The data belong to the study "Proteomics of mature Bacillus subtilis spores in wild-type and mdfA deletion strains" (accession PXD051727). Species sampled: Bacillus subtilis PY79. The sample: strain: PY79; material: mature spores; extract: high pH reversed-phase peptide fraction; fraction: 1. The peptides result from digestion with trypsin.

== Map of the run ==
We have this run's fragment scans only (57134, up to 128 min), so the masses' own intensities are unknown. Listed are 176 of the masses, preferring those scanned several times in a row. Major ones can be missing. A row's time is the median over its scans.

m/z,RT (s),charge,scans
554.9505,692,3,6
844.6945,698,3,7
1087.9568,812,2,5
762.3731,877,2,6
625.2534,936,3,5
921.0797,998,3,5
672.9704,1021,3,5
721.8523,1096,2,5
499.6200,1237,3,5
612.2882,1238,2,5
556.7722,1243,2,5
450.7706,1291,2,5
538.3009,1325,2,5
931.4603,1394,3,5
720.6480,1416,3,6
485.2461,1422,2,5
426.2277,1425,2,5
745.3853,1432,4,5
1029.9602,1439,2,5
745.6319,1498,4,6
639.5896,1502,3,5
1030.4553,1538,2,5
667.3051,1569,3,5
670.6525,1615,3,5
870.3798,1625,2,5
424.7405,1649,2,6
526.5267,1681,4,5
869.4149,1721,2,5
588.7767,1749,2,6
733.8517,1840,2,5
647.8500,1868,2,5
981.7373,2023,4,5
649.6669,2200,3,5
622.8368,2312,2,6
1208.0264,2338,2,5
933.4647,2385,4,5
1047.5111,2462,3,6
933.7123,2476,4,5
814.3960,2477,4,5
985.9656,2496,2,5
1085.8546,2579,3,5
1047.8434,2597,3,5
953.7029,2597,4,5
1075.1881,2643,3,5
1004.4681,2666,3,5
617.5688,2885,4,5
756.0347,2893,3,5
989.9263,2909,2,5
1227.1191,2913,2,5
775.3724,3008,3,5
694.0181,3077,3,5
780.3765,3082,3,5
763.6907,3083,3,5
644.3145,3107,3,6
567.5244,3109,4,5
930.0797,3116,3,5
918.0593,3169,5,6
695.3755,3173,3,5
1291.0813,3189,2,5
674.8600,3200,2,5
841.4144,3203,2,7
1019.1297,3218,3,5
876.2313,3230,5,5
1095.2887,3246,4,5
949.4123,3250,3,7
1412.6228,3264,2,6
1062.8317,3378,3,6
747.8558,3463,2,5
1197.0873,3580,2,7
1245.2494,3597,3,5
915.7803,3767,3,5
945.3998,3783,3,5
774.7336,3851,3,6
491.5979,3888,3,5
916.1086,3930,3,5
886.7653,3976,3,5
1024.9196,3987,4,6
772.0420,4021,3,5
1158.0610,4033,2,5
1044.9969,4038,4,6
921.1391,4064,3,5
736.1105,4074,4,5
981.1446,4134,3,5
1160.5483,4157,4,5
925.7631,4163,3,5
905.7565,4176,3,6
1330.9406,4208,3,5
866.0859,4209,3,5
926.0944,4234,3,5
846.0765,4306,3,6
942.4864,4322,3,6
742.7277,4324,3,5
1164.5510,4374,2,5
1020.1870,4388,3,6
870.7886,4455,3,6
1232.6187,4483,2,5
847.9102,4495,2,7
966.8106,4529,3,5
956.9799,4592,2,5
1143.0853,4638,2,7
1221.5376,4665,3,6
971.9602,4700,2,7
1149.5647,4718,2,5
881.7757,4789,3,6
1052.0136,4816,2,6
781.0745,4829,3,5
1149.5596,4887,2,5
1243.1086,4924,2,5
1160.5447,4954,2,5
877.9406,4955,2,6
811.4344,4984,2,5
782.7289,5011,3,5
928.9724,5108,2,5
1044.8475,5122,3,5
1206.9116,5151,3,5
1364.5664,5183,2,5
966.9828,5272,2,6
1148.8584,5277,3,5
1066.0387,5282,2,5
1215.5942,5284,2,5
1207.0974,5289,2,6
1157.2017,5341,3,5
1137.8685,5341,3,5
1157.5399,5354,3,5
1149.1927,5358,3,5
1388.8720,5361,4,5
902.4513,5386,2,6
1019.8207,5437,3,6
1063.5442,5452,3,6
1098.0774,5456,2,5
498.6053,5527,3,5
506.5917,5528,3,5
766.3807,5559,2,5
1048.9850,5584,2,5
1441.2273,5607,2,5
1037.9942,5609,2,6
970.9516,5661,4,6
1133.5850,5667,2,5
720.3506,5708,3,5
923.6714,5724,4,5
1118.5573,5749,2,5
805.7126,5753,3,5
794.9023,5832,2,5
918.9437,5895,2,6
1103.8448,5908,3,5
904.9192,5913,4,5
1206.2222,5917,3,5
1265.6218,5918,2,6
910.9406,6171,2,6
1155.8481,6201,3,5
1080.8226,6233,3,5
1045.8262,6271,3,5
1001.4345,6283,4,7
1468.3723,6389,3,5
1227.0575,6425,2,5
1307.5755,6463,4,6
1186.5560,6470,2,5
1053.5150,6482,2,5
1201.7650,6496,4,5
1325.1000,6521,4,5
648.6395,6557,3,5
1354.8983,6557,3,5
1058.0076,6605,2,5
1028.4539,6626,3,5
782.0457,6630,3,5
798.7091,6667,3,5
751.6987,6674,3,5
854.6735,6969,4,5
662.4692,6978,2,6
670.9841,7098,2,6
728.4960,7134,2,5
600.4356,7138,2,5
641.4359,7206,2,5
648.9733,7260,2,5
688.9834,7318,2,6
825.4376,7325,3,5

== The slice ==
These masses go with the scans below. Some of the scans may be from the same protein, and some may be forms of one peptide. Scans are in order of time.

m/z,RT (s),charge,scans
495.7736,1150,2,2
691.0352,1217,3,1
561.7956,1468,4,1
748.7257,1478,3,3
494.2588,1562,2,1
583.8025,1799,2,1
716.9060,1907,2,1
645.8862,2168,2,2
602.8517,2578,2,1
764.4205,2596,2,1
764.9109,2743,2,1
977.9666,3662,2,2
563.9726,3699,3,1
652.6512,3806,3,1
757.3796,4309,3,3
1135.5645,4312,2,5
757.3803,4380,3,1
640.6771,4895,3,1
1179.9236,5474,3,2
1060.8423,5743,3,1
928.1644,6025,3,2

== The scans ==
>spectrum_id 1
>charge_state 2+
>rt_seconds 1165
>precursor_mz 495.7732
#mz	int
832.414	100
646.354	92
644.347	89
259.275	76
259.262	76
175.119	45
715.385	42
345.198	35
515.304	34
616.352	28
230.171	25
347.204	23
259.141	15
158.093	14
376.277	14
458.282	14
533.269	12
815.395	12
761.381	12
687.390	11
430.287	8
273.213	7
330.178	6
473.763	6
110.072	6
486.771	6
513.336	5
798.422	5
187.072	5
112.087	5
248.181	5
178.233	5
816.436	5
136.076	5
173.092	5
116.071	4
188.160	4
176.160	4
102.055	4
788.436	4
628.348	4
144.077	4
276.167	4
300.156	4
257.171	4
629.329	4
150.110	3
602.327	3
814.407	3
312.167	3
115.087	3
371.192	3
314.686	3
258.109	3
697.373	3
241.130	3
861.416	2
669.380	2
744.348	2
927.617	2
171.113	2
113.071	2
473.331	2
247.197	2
Peptide matches: {"[+229.1629]-DLGEATR": 0.99}
From: Pyridoxal 5'-phosphate synthase subunit PdxS (pdxS, P37527)
Ions assigned: 175.119 y1; 276.167 y2; 347.204 y3; 533.269 y5; 646.354 y6; 345.198 b1; 458.282 b2; 515.304 b3; 644.347 b4; 715.385 b5; 816.436 b6; 158.093 y1-NH3; 259.141 y2-NH3; 330.178 y3-NH3; 628.348 y6-H2O; 629.329 y6-NH3; 697.373 b5-H2O; 798.422 b6-H2O; 430.287 a2; 616.352 a4; 687.390 a5; 788.436 a6; 486.771 p-H2O++; 171.113 LG internal; 173.092 AT internal; 187.072 GE internal; 258.109 GEA internal; 300.156 LGE internal; 371.192 LGEA internal; 102.055 immonium E; 112.087 immonium R-NH3; 230.171 cleaved tag

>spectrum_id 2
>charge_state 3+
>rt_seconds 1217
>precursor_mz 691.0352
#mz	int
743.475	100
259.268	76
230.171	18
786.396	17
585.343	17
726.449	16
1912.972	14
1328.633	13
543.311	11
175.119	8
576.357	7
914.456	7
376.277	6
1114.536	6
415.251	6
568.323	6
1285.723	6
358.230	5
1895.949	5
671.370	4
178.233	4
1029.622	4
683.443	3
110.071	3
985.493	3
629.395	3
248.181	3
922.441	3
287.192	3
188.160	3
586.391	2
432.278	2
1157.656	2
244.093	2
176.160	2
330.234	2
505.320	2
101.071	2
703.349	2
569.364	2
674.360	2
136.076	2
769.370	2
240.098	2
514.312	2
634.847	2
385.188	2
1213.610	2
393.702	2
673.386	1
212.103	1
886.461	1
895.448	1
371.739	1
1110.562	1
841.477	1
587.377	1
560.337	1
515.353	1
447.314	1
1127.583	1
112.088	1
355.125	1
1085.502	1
Peptide matches: {"[+229.1629]-GAGQQDQAEVDPNK[+229.1629]R": 0.99}
From: Dihydrolipoyllysine-residue acetyltransferase component of pyruvate dehydrogenase complex (pdhC, P21883)
Ions assigned: 175.119 y1; 743.475 y4; 1157.656 y8; 287.192 b1; 358.230 b2; 415.251 b3; 543.311 b4; 671.370 b5; 786.396 b6; 914.456 b7; 985.493 b8; 1114.536 b9; 1213.610 b10; 1328.633 b11; 515.353 y2-NH3; 629.395 y3-NH3; 726.449 y4-NH3; 841.477 y5-NH3; 634.847 y9-NH3++; 769.370 b6-NH3; 330.234 a2; 886.461 a7; 212.103 PN internal; 244.093 QD internal; 569.364 PNK[+229.1629] internal; 101.071 immonium Q; 112.088 immonium R-NH3; 230.171 cleaved tag

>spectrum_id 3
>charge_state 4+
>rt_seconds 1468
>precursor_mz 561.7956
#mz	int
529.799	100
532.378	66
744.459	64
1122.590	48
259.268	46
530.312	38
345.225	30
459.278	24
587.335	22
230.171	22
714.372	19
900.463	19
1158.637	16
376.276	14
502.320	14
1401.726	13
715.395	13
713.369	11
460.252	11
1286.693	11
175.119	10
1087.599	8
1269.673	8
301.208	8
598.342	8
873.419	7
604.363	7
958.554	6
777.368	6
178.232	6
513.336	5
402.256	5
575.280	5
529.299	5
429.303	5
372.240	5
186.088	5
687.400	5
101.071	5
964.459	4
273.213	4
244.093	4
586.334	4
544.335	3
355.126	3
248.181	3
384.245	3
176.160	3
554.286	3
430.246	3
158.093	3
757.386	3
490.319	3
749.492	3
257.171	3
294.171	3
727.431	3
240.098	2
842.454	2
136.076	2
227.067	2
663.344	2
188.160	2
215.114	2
Peptide matches: {"[+229.1629]-ATGAGQQDQAEVDPN[+0.9840]K[+229.1629]R": 0.99}
From: Dihydrolipoyllysine-residue acetyltransferase component of pyruvate dehydrogenase complex (pdhC, P21883)
Ions assigned: 175.119 y1; 532.378 y2; 744.459 y4; 430.246 y5++; 958.554 y6; 1087.599 y7; 1158.637 y8; 1286.693 y9; 1401.726 y10; 301.208 b1; 402.256 b2; 459.278 b3; 530.312 b4; 587.335 b5; 715.395 b6; 158.093 y1-NH3; 727.431 y4-NH3; 842.454 y5-NH3; 1269.673 y9-NH3; 384.245 b2-H2O; 273.213 a1; 502.320 a4; 687.400 a6; 1122.590 p++; 186.088 GQ internal; 244.093 QD internal; 101.071 immonium Q; 230.171 cleaved tag

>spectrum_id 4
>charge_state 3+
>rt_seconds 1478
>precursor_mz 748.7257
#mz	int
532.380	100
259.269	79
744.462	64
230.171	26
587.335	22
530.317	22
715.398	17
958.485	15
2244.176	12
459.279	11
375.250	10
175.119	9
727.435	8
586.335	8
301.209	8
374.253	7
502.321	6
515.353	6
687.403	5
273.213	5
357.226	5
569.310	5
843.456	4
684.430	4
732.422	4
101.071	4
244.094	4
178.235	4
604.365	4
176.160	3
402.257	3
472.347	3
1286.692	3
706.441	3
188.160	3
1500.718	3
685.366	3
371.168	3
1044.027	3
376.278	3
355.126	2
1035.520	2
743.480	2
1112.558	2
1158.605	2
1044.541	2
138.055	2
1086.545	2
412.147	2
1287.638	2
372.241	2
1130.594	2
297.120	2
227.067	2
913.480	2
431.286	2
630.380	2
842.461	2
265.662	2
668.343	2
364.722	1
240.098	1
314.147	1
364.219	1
Same neutral mass as scan 3, at another charge and at about the same time. Recurring here: that scan's b3, b4, b5, b6, y1, y2, y4 and y9.
Peptide matches: {"[+229.1629]-ATGAGQQDQAEVDPN[+0.9840]K[+229.1629]R": 0.99}
From: Dihydrolipoyllysine-residue acetyltransferase component of pyruvate dehydrogenase complex (pdhC, P21883)
Ions assigned: 175.119 y1; 532.380 y2; 744.462 y4; 1286.692 y9; 301.209 b1; 402.257 b2; 459.279 b3; 530.317 b4; 587.335 b5; 715.398 b6; 843.456 b7; 958.485 b8; 1086.545 b9; 1500.718 b13; 515.353 y2-NH3; 630.380 y3-NH3; 727.435 y4-NH3; 364.219 y4-NH3++; 842.461 y5-NH3; 273.213 a1; 431.286 a3; 502.321 a4; 687.403 a6; 2244.176 p; 244.094 QD internal; 314.147 GQQ internal; 101.071 immonium Q; 230.171 cleaved tag

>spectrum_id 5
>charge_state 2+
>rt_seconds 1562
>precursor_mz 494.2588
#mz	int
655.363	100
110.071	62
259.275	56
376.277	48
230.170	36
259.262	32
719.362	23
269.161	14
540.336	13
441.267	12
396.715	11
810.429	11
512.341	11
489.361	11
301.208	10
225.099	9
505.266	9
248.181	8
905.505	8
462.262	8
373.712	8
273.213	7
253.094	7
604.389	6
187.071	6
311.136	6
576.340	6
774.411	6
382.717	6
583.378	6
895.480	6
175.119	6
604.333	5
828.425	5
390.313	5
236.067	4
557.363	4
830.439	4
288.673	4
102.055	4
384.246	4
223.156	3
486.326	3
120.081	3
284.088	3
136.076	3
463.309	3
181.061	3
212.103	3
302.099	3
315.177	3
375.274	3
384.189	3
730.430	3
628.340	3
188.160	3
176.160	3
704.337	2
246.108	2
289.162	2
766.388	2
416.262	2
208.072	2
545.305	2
Peptide matches: {"[+229.1629]-AM[+15.9949]GVDHI": 0.95}
From: Isochorismate synthase DhbC (dhbC, P45744)
Ions assigned: 269.161 y2; 384.189 y3; 301.208 b1; 505.266 b3; 604.333 b4; 719.362 b5; 384.246 b2-CH4SO; 441.267 b3-CH4SO; 540.336 b4-CH4SO; 655.363 b5-CH4SO; 273.213 a1; 576.340 a4; 462.262 p-CH4SO++; 110.071 immonium H; 230.170 cleaved tag

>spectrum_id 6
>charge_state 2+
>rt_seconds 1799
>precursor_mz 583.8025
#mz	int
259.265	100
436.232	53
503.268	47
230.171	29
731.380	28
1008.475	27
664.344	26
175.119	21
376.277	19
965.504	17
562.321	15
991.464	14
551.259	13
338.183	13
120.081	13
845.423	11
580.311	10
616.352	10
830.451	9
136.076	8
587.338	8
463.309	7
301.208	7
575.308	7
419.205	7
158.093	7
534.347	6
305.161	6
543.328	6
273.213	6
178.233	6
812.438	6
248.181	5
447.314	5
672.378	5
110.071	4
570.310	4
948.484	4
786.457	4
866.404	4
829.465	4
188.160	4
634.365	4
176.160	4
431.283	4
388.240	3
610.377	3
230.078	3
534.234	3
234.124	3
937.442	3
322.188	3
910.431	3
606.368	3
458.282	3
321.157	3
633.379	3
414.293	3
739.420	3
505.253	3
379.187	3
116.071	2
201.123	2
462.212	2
Peptide matches: {"[+229.1629]-ASDIN[+0.9840]NFR": 0.99}
From: Uncharacterized protein YtoQ (ytoQ, O34305)
Ions assigned: 175.119 y1; 322.188 y2; 436.232 y3; 551.259 y4; 664.344 y5; 866.404 y7; 301.208 b1; 388.240 b2; 503.268 b3; 616.352 b4; 731.380 b5; 845.423 b6; 158.093 y1-NH3; 305.161 y2-NH3; 419.205 y3-NH3; 534.234 y4-NH3; 273.213 a1; 230.078 N[+0.9840]N internal; 120.081 immonium F; 230.171 cleaved tag

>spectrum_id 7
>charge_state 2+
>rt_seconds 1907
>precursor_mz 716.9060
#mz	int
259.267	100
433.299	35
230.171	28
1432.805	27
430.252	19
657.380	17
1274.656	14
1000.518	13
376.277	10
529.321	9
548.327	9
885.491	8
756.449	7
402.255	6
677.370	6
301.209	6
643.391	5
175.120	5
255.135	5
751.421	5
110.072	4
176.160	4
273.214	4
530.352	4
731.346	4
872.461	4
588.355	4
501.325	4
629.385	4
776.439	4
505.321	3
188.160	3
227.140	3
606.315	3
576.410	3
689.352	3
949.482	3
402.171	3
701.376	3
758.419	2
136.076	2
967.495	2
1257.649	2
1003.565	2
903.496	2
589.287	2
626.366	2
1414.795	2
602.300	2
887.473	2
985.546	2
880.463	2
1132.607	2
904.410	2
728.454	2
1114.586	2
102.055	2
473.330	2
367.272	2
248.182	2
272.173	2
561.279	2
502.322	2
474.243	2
Peptide matches: {"[+229.1629]-AEVQVEN[+0.9840]GK[+229.1629]": 0.99}
From: Diaminopimelate epimerase (dapF, O32114)
Ions assigned: 376.277 y1; 433.299 y2; 548.327 y3; 677.370 y4; 776.439 y5; 1003.565 y7; 1132.607 y8; 301.209 b1; 430.252 b2; 529.321 b3; 657.380 b4; 756.449 b5; 885.491 b6; 1000.518 b7; 887.473 y6-NH3; 273.214 a1; 402.255 a2; 501.325 a3; 629.385 a4; 728.454 a5; 1432.805 p; 102.055 immonium E; 230.171 cleaved tag

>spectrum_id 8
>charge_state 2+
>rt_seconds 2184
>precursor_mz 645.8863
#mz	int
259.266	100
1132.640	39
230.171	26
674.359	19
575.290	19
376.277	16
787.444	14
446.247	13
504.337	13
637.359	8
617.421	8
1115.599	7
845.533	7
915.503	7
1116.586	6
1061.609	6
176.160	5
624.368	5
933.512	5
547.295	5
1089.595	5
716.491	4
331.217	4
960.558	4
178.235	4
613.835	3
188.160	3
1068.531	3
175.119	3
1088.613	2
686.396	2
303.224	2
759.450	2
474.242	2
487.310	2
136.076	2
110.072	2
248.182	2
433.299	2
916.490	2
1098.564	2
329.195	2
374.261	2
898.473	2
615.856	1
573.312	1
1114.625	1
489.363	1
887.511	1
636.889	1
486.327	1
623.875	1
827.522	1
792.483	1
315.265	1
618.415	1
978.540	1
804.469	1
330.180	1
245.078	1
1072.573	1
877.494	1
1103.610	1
Peptide matches: {"[+229.1629]-TDEVIQK[+229.1629]": 0.99}
From: Dihydrolipoyllysine-residue acetyltransferase component of pyruvate dehydrogenase complex (pdhC, P21883)
Ions assigned: 376.277 y1; 504.337 y2; 617.421 y3; 716.491 y4; 845.533 y5; 960.558 y6; 331.217 b1; 446.247 b2; 575.290 b3; 674.359 b4; 787.444 b5; 915.503 b6; 486.327 y2-H2O; 487.310 y2-NH3; 827.522 y5-H2O; 898.473 b6-NH3; 303.224 a1; 547.295 a3; 759.450 a5; 887.511 a6; 636.889 p-H2O++; 230.171 cleaved tag

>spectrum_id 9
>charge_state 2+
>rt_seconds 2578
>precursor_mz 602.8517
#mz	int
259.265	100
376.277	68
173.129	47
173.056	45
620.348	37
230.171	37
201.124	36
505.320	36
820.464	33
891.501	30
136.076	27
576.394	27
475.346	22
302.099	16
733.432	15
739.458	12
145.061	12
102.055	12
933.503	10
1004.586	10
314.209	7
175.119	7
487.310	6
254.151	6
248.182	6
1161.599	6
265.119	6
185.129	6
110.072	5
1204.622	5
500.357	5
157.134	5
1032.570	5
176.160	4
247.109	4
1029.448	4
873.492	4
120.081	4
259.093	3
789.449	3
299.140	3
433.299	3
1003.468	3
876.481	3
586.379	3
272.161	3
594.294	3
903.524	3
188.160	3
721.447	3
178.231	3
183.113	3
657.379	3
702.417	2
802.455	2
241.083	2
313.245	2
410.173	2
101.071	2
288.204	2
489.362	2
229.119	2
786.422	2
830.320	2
Peptide matches: {"TVIASLDEK[+229.1629]": 0.99}
From: Uncharacterized sugar epimerase YhfK (yhfK, O07609)
Ions assigned: 376.277 y1; 505.320 y2; 620.348 y3; 733.432 y4; 820.464 y5; 891.501 y6; 1004.586 y7; 201.124 b2; 314.209 b3; 487.310 y2-H2O; 802.455 y5-H2O; 873.492 y6-H2O; 183.113 b2-H2O; 173.129 a2; 157.134 IA-CO internal; 185.129 IA internal; 229.119 LD internal; 254.151 IAS-H2O internal; 272.161 IAS internal; 102.055 immonium E; 230.171 cleaved tag

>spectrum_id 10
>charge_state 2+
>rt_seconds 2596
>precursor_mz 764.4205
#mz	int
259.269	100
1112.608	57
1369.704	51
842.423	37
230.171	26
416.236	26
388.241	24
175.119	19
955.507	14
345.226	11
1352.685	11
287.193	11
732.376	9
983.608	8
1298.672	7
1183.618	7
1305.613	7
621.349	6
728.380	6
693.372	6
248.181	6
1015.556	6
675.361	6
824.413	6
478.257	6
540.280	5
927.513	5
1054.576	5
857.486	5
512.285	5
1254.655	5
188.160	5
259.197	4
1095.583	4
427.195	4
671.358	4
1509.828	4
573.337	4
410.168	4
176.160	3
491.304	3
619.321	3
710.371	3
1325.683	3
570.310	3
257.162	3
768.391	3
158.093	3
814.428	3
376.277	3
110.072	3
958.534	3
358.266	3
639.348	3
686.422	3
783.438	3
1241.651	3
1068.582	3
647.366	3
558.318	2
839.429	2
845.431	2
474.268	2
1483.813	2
Peptide matches: {"[+229.1629]-GEPGTGNIVEAVR": 0.99}
From: Pyridoxal 5'-phosphate synthase subunit PdxS (pdxS, P37527)
Ions assigned: 175.119 y1; 345.226 y3; 474.268 y4; 573.337 y5; 686.422 y6; 857.486 y8; 958.534 y9; 1015.556 y10; 1112.608 y11; 1241.651 y12; 287.193 b1; 416.236 b2; 570.310 b4; 671.358 b5; 728.380 b6; 842.423 b7; 955.507 b8; 1054.576 b9; 1183.618 b10; 1254.655 b11; 158.093 y1-NH3; 257.162 y2-NH3; 783.438 y7-NH3; 1095.583 y11-NH3; 710.371 b6-H2O; 824.413 b7-H2O; 259.197 a1; 388.241 a2; 814.428 a7; 927.513 a8; 427.195 PGTGN internal; 540.280 PGTGNI internal; 230.171 cleaved tag

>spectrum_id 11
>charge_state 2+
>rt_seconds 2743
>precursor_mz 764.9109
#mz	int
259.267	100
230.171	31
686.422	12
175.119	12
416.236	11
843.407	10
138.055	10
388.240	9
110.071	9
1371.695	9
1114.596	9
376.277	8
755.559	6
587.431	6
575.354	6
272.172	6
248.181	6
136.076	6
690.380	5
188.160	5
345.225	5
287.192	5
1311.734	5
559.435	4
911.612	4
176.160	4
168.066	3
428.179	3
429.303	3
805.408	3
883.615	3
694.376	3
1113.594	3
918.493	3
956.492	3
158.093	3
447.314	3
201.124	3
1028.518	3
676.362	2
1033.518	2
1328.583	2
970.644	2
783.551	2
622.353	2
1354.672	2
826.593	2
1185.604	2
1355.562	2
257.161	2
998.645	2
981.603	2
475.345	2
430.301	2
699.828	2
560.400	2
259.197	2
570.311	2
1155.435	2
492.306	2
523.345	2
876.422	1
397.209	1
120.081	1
Relative to scan 10, the neutral mass is about 0.98 Da heavier. Recurring here: that scan's b1, b2, b4, y1, y3 and y6. Moved by the same mass: scan 10's b7 to 843.407, b8 to 956.492, y11 to 1113.594.
Peptide matches: {"[+229.1629]-GEPGTGN[+0.9840]IVEAVR": 0.98}
From: Pyridoxal 5'-phosphate synthase subunit PdxS (pdxS, P37527)
Ions assigned: 175.119 y1; 345.225 y3; 686.422 y6; 1113.594 y11; 287.192 b1; 416.236 b2; 570.311 b4; 843.407 b7; 956.492 b8; 158.093 y1-NH3; 257.161 y2-NH3; 259.197 a1; 388.240 a2; 428.179 PGTGN[+0.9840] internal; 230.171 cleaved tag

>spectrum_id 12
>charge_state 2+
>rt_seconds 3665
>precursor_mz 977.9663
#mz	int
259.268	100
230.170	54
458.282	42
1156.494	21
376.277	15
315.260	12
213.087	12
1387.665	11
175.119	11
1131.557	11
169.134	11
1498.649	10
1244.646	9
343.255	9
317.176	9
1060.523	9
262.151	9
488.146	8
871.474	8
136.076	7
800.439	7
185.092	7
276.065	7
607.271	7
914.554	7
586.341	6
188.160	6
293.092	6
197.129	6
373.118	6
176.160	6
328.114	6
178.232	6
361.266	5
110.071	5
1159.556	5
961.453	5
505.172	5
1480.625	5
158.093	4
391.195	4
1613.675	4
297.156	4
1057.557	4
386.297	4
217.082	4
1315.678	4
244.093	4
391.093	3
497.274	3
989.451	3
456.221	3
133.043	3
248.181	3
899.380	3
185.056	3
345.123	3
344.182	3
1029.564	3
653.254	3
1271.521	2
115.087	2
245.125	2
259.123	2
Peptide matches: {"[+229.1629]-INQVDAWYESEESR": 0.99}
From: Menaquinol:cytochrome c reductase iron-sulfur subunit (qcrA, P46911)
Ions assigned: 175.119 y1; 262.151 y2; 391.195 y3; 607.271 y5; 899.380 y7; 1156.494 y9; 1271.521 y10; 1498.649 y12; 343.255 b1; 158.093 y1-NH3; 245.125 y2-NH3; 1480.625 y12-H2O; 315.260 a1; 136.076 immonium Y; 230.170 cleaved tag

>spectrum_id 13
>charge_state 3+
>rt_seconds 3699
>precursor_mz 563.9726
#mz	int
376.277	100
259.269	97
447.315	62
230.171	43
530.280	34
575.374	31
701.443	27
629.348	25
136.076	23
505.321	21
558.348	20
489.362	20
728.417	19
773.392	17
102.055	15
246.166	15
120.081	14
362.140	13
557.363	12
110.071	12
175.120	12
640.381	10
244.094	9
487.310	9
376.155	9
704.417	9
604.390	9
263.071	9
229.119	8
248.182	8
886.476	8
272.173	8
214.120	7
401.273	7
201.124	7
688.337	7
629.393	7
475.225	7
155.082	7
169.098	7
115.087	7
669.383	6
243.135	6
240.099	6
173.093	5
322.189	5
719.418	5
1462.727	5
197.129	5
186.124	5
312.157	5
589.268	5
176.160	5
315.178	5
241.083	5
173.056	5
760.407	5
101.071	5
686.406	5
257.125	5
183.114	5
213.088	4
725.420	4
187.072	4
Peptide matches: {"GGVIM[+15.9949]DVINAEQAK[+229.1629]": 0.99}
From: Pyridoxal 5'-phosphate synthase subunit PdxS (pdxS, P37527)
Ions assigned: 376.277 y1; 447.315 y2; 575.374 y3; 704.417 y4; 214.120 b3; 589.268 b6; 688.337 b7; 557.363 y3-H2O; 558.348 y3-NH3; 686.406 y4-H2O; 186.124 a3; 362.140 M[+15.9949]DV internal; 376.155 IM[+15.9949]D internal; 475.225 VIM[+15.9949]D internal; 101.071 immonium Q; 102.055 immonium E; 230.171 cleaved tag

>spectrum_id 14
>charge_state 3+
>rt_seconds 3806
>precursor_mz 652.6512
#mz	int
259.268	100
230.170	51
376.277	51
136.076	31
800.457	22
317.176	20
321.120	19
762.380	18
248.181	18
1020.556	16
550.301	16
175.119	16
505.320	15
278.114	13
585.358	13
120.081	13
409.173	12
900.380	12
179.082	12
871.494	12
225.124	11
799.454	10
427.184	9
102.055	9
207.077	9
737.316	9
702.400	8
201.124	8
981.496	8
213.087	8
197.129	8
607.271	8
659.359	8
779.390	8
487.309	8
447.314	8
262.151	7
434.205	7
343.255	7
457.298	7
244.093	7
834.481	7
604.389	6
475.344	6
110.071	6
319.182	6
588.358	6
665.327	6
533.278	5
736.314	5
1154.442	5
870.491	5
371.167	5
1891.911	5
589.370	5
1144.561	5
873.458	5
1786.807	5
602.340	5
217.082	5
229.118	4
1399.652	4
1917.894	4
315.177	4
Peptide matches: {"[+229.1629]-INQVDAWYESEESR as its M+1 isotope": 0.90}
From: Menaquinol:cytochrome c reductase iron-sulfur subunit (qcrA, P46911)
Ions assigned: 175.119 y1; 262.151 y2; 607.271 y5; 736.314 y6; 343.255 b1; 457.298 b2; 585.358 b3; 799.454 b5; 870.491 b6; 102.055 immonium E; 136.076 immonium Y; 230.170 cleaved tag; 737.316 y6 isotope; 800.457 b5 isotope; 871.494 b6 isotope

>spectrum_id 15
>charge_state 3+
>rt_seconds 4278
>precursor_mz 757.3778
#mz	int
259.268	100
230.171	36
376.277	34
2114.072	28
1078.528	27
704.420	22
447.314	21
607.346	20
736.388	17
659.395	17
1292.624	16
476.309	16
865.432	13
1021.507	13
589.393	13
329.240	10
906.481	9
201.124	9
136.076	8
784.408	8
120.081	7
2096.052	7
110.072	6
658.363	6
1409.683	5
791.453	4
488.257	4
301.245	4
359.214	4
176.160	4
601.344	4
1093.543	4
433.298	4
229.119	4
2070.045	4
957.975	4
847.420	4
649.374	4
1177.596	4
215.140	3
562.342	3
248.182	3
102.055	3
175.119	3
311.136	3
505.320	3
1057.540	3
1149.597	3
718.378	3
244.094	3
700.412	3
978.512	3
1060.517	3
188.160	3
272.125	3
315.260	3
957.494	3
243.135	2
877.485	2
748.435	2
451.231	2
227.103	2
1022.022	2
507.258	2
Peptide matches: {"[+229.1629]-VFIDSDDGVDIEEC[+57.0215]AK[+229.1629]": 0.99}
From: Ribosome maturation factor RimP (rimP, P32726)
Ions assigned: 376.277 y1; 447.314 y2; 607.346 y3; 736.388 y4; 865.432 y5; 978.512 y6; 1093.543 y7; 329.240 b1; 476.309 b2; 589.393 b3; 704.420 b4; 791.453 b5; 906.481 b6; 1021.507 b7; 1078.528 b8; 1177.596 b9; 1292.624 b10; 718.378 y4-H2O; 847.420 y5-H2O; 1060.517 b8-H2O; 301.245 a1; 1149.597 a9; 201.124 ID-CO internal; 215.140 IE-CO internal; 229.119 ID internal; 243.135 IE internal; 272.125 DGV internal; 102.055 immonium E; 120.081 immonium F; 230.171 cleaved tag

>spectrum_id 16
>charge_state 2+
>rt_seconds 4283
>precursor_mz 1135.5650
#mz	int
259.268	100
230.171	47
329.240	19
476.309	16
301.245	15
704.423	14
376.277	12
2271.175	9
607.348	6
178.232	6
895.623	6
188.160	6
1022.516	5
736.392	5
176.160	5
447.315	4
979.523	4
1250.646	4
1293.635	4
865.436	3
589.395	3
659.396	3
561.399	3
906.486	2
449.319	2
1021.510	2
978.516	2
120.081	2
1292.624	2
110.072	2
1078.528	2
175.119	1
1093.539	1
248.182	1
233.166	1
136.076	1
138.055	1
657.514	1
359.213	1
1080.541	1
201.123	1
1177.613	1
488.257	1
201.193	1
The same neutral mass as scan 15, in a different charge state and at about the same time. The peaks in common include scan 15's b10, y1, y2, y3, y4, y5, y6 and y7.
Peptide matches: {"[+229.1629]-VFIDSDDGVDIEEC[+57.0215]AK[+229.1629]": 0.99}
From: Ribosome maturation factor RimP (rimP, P32726)
Ions assigned: 376.277 y1; 447.315 y2; 607.348 y3; 736.392 y4; 865.436 y5; 978.516 y6; 1093.539 y7; 329.240 b1; 476.309 b2; 589.395 b3; 704.423 b4; 906.486 b6; 1021.510 b7; 1078.528 b8; 1177.613 b9; 1292.624 b10; 301.245 a1; 561.399 a3; 120.081 immonium F; 230.171 cleaved tag

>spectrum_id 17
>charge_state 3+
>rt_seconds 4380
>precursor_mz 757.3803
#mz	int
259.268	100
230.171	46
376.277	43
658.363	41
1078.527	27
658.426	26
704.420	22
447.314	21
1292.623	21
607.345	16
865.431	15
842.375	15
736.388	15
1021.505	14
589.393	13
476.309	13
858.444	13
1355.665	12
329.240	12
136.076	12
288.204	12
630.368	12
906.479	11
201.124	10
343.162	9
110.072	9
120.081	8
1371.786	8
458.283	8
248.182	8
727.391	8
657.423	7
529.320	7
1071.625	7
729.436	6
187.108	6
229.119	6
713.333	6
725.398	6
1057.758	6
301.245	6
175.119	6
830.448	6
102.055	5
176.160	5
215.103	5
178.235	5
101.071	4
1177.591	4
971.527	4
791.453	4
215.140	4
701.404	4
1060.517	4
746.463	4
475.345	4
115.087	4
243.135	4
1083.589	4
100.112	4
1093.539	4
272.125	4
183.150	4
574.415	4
Same neutral mass as scan 16, in a different charge state, but 2 min later. Shared peaks include scan 16's b9, b10, y1, y2, y3, y4, y5 and y7.
Peptide matches: {"[+229.1629]-VFIDSDDGVDIEEC[+57.0215]AK[+229.1629]": 0.99}
From: Ribosome maturation factor RimP (rimP, P32726)
Ions assigned: 376.277 y1; 447.314 y2; 607.345 y3; 736.388 y4; 865.431 y5; 1093.539 y7; 329.240 b1; 476.309 b2; 589.393 b3; 704.420 b4; 791.453 b5; 906.479 b6; 1021.505 b7; 1078.527 b8; 1177.591 b9; 1292.623 b10; 1060.517 b8-H2O; 301.245 a1; 272.125 DGV internal; 102.055 immonium E; 120.081 immonium F; 230.171 cleaved tag

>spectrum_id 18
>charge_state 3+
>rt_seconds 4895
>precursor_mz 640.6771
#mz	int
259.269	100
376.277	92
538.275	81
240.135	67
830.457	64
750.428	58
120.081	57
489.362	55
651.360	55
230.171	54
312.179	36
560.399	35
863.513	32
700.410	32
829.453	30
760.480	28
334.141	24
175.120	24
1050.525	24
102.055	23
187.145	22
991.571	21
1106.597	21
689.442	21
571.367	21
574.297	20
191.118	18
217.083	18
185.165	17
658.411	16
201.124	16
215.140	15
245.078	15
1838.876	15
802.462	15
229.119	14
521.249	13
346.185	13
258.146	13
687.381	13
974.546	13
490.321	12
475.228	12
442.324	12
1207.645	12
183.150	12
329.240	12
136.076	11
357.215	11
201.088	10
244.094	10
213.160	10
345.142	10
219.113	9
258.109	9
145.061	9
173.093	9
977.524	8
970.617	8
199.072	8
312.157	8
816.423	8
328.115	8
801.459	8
Peptide matches: {"AFDLTEGDTPIAEALK[+229.1629]": 0.99}
From: Uncharacterized sugar epimerase YhfK (yhfK, O07609)
Ions assigned: 376.277 y1; 489.362 y2; 560.399 y3; 689.442 y4; 760.480 y5; 970.617 y7; 219.113 b2; 334.141 b3; 191.118 a2; 102.055 immonium E; 120.081 immonium F; 230.171 cleaved tag

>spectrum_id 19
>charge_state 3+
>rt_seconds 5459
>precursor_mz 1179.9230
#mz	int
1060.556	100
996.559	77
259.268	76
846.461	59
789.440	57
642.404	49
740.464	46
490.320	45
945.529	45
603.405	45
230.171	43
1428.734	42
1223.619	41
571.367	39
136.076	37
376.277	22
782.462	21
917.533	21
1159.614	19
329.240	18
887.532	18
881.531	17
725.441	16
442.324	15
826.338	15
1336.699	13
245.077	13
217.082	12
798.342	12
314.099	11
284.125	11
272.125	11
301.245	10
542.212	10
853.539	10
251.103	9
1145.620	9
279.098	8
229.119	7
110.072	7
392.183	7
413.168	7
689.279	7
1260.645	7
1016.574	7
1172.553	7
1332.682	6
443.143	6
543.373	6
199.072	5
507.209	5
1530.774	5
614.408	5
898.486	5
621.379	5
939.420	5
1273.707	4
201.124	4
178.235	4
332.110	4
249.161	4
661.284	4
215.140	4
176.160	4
Peptide matches: {"[+229.1629]-VLEAM[+15.9949]GVDYIDESEVLTPADEEFHLNK[+229.1629]": 0.99}
From: Pyridoxal 5'-phosphate synthase subunit PdxS (pdxS, P37527)
Ions assigned: 376.277 y1; 490.320 y2; 603.405 y3; 740.464 y4; 887.532 y5; 1016.574 y6; 1145.620 y7; 1260.645 y8; 1428.734 y10; 329.240 b1; 442.324 b2; 571.367 b3; 642.404 b4; 789.440 b5; 846.461 b6; 945.529 b7; 1060.556 b8; 1223.619 b9; 1336.699 b10; 725.441 b5-CH4SO; 782.462 b6-CH4SO; 881.531 b7-CH4SO; 996.559 b8-CH4SO; 301.245 a1; 543.373 a3; 614.408 a4; 917.533 a7; 199.072 ES-H2O internal; 201.124 ID-CO internal; 215.140 LT internal; 217.082 ES internal; 229.119 ID internal; 245.077 DE internal; 251.103 DY-CO internal; 272.125 GVD internal; 279.098 DY internal; 284.125 PAD internal; 314.099 DES-H2O internal; 332.110 DES internal; 392.183 DYI internal; 413.168 PADE internal; 507.209 DYID internal; 542.212 PADEE internal; 689.279 PADEEF internal; 110.072 immonium H; 136.076 immonium Y; 230.171 cleaved tag

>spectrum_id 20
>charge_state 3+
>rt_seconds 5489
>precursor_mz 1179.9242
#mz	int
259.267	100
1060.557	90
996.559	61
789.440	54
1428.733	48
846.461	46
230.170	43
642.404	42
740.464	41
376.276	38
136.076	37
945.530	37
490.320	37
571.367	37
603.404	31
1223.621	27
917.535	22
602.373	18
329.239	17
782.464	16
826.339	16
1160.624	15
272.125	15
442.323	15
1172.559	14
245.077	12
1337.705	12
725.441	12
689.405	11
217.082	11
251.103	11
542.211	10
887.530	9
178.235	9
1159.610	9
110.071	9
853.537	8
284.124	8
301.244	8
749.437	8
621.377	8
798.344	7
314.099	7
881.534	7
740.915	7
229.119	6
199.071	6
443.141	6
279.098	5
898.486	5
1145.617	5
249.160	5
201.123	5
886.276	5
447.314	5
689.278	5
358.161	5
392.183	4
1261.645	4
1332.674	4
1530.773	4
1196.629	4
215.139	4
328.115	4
Same precursor as scan 19 and at about the same time. Recurring here: that scan's b9, y1, y2, y3, y4, y5, y7 and y10.
Peptide matches: {"[+229.1629]-VLEAM[+15.9949]GVDYIDESEVLTPADEEFHLNK[+229.1629]": 0.99}
From: Pyridoxal 5'-phosphate synthase subunit PdxS (pdxS, P37527)
Ions assigned: 376.276 y1; 490.320 y2; 603.404 y3; 740.464 y4; 887.530 y5; 1145.617 y7; 1428.733 y10; 329.239 b1; 442.323 b2; 571.367 b3; 642.404 b4; 789.440 b5; 846.461 b6; 945.530 b7; 1060.557 b8; 1223.621 b9; 725.441 b5-CH4SO; 782.464 b6-CH4SO; 881.534 b7-CH4SO; 996.559 b8-CH4SO; 301.244 a1; 917.535 a7; 199.071 ES-H2O internal; 201.123 ID-CO internal; 215.139 LT internal; 217.082 ES internal; 229.119 ID internal; 245.077 DE internal; 251.103 DY-CO internal; 272.125 GVD internal; 279.098 DY internal; 284.124 PAD internal; 358.161 IDE internal; 392.183 DYI internal; 542.211 PADEE internal; 689.278 PADEEF internal; 110.071 immonium H; 136.076 immonium Y; 230.170 cleaved tag

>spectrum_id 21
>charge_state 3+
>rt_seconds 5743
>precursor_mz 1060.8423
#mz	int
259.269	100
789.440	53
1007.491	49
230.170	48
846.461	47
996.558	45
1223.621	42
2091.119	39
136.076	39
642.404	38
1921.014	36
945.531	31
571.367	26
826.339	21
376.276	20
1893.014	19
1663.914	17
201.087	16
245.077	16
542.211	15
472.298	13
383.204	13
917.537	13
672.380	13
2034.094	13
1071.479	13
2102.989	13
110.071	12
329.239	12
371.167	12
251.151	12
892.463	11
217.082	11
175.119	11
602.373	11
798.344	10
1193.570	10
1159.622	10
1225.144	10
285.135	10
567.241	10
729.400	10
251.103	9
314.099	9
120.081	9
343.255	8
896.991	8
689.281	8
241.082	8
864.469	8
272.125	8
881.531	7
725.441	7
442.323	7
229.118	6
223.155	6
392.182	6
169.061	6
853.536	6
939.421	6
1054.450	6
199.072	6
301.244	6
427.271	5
Compared with scan 19, the neutral mass is about 357.24 Da lighter. Shared peaks include scan 19's b1, b2, b3, b4, b5, b6, b7 and b9. Shifted by that mass: scan 19's y10 to 1071.479 (y9 here).
Peptide matches: {"[+229.1629]-VLEAM[+15.9949]GVDYIDESEVLTPADEEFHLN": 0.90}
From: Pyridoxal 5'-phosphate synthase subunit PdxS (pdxS, P37527)
Ions assigned: 383.204 y3; 1071.479 y9; 329.239 b1; 442.323 b2; 571.367 b3; 642.404 b4; 789.440 b5; 846.461 b6; 945.531 b7; 1223.621 b9; 229.118 y2-NH3; 1054.450 y9-NH3; 725.441 b5-CH4SO; 881.531 b7-CH4SO; 996.558 b8-CH4SO; 1159.622 b9-CH4SO; 301.244 a1; 917.537 a7; 272.125 GVD internal; 392.182 DYI internal; 542.211 PADEE internal; 689.281 PADEEF internal; 110.071 immonium H; 120.081 immonium F; 136.076 immonium Y; 230.170 cleaved tag

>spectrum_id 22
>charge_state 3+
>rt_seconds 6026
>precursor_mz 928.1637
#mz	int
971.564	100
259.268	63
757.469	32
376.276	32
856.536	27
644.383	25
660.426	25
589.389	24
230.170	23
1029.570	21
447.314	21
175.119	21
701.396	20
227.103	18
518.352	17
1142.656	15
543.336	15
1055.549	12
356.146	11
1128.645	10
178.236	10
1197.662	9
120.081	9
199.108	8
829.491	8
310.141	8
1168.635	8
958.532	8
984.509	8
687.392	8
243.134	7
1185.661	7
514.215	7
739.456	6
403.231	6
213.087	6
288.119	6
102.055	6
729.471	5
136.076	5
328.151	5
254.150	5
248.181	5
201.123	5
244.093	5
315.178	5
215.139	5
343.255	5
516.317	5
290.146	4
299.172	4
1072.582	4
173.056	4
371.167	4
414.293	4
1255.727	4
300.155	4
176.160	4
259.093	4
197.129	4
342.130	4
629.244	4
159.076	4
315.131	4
Peptide matches: {"ASLEAAGAEAVLANLEGSPEEIAAAAK[+229.1629]": 0.90}
From: Uncharacterized sugar epimerase YhfK (yhfK, O07609)
Ions assigned: 376.276 y1; 447.314 y2; 518.352 y3; 589.389 y4; 660.426 y5; 1128.645 y9; 159.076 b2; 1197.662 y10-H2O; 254.150 b3-H2O; 102.055 immonium E; 230.170 cleaved tag

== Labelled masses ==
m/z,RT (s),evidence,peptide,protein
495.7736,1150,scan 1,[+229.1629]-DLGEATR,pdxS
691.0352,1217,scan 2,[+229.1629]-GAGQQDQAEVDPNK[+229.1629]R,pdhC
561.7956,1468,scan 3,[+229.1629]-ATGAGQQDQAEVDPN[+0.9840]K[+229.1629]R,pdhC
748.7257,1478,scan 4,[+229.1629]-ATGAGQQDQAEVDPN[+0.9840]K[+229.1629]R,pdhC
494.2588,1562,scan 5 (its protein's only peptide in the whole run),[+229.1629]-AM[+15.9949]GVDHI,dhbC (rests on one peptide)
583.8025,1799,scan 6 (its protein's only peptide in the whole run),[+229.1629]-ASDIN[+0.9840]NFR,ytoQ (rests on one peptide)
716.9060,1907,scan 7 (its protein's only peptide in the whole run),[+229.1629]-AEVQVEN[+0.9840]GK[+229.1629],dapF (rests on one peptide)
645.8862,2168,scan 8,[+229.1629]-TDEVIQK[+229.1629],pdhC
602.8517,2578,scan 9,TVIASLDEK[+229.1629],yhfK
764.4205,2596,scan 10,[+229.1629]-GEPGTGNIVEAVR,pdxS
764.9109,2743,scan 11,[+229.1629]-GEPGTGN[+0.9840]IVEAVR,pdxS
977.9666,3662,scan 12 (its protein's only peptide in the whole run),[+229.1629]-INQVDAWYESEESR,qcrA (rests on one peptide)
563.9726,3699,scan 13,GGVIM[+15.9949]DVINAEQAK[+229.1629],pdxS
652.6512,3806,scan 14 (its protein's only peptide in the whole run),[+229.1629]-INQVDAWYESEESR as its M+1 isotope,qcrA (rests on one peptide)
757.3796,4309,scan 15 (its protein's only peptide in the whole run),[+229.1629]-VFIDSDDGVDIEEC[+57.0215]AK[+229.1629],rimP (rests on one peptide)
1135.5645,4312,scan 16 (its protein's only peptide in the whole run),[+229.1629]-VFIDSDDGVDIEEC[+57.0215]AK[+229.1629],rimP (rests on one peptide)
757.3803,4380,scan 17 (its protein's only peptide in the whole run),[+229.1629]-VFIDSDDGVDIEEC[+57.0215]AK[+229.1629],rimP (rests on one peptide)
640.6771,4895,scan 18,AFDLTEGDTPIAEALK[+229.1629],yhfK
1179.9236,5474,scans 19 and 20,[+229.1629]-VLEAM[+15.9949]GVDYIDESEVLTPADEEFHLNK[+229.1629],pdxS
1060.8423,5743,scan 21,[+229.1629]-VLEAM[+15.9949]GVDYIDESEVLTPADEEFHLN,pdxS
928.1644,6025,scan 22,ASLEAAGAEAVLANLEGSPEEIAAAAK[+229.1629],yhfK

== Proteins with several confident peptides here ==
- Scans 1, 10, 11, 13, 19, 20 and 21: 5 peptides of Pyridoxal 5'-phosphate synthase subunit PdxS (pdxS, P37527). These scans cover residues 19-32, 92-118, 131-137 and 150-162 of its 294 residues.
- Scans 2, 3, 4 and 8: 3 peptides of Dihydrolipoyllysine-residue acetyltransferase component of pyruvate dehydrogenase complex (pdhC, P21883). These scans cover residues 123-139 and 295-301 of its 442 residues.
- Scans 9, 18 and 22: 3 peptides of Uncharacterized sugar epimerase YhfK (yhfK, O07609). These scans cover residues 39-65, 183-191 and 197-212 of its 214 residues.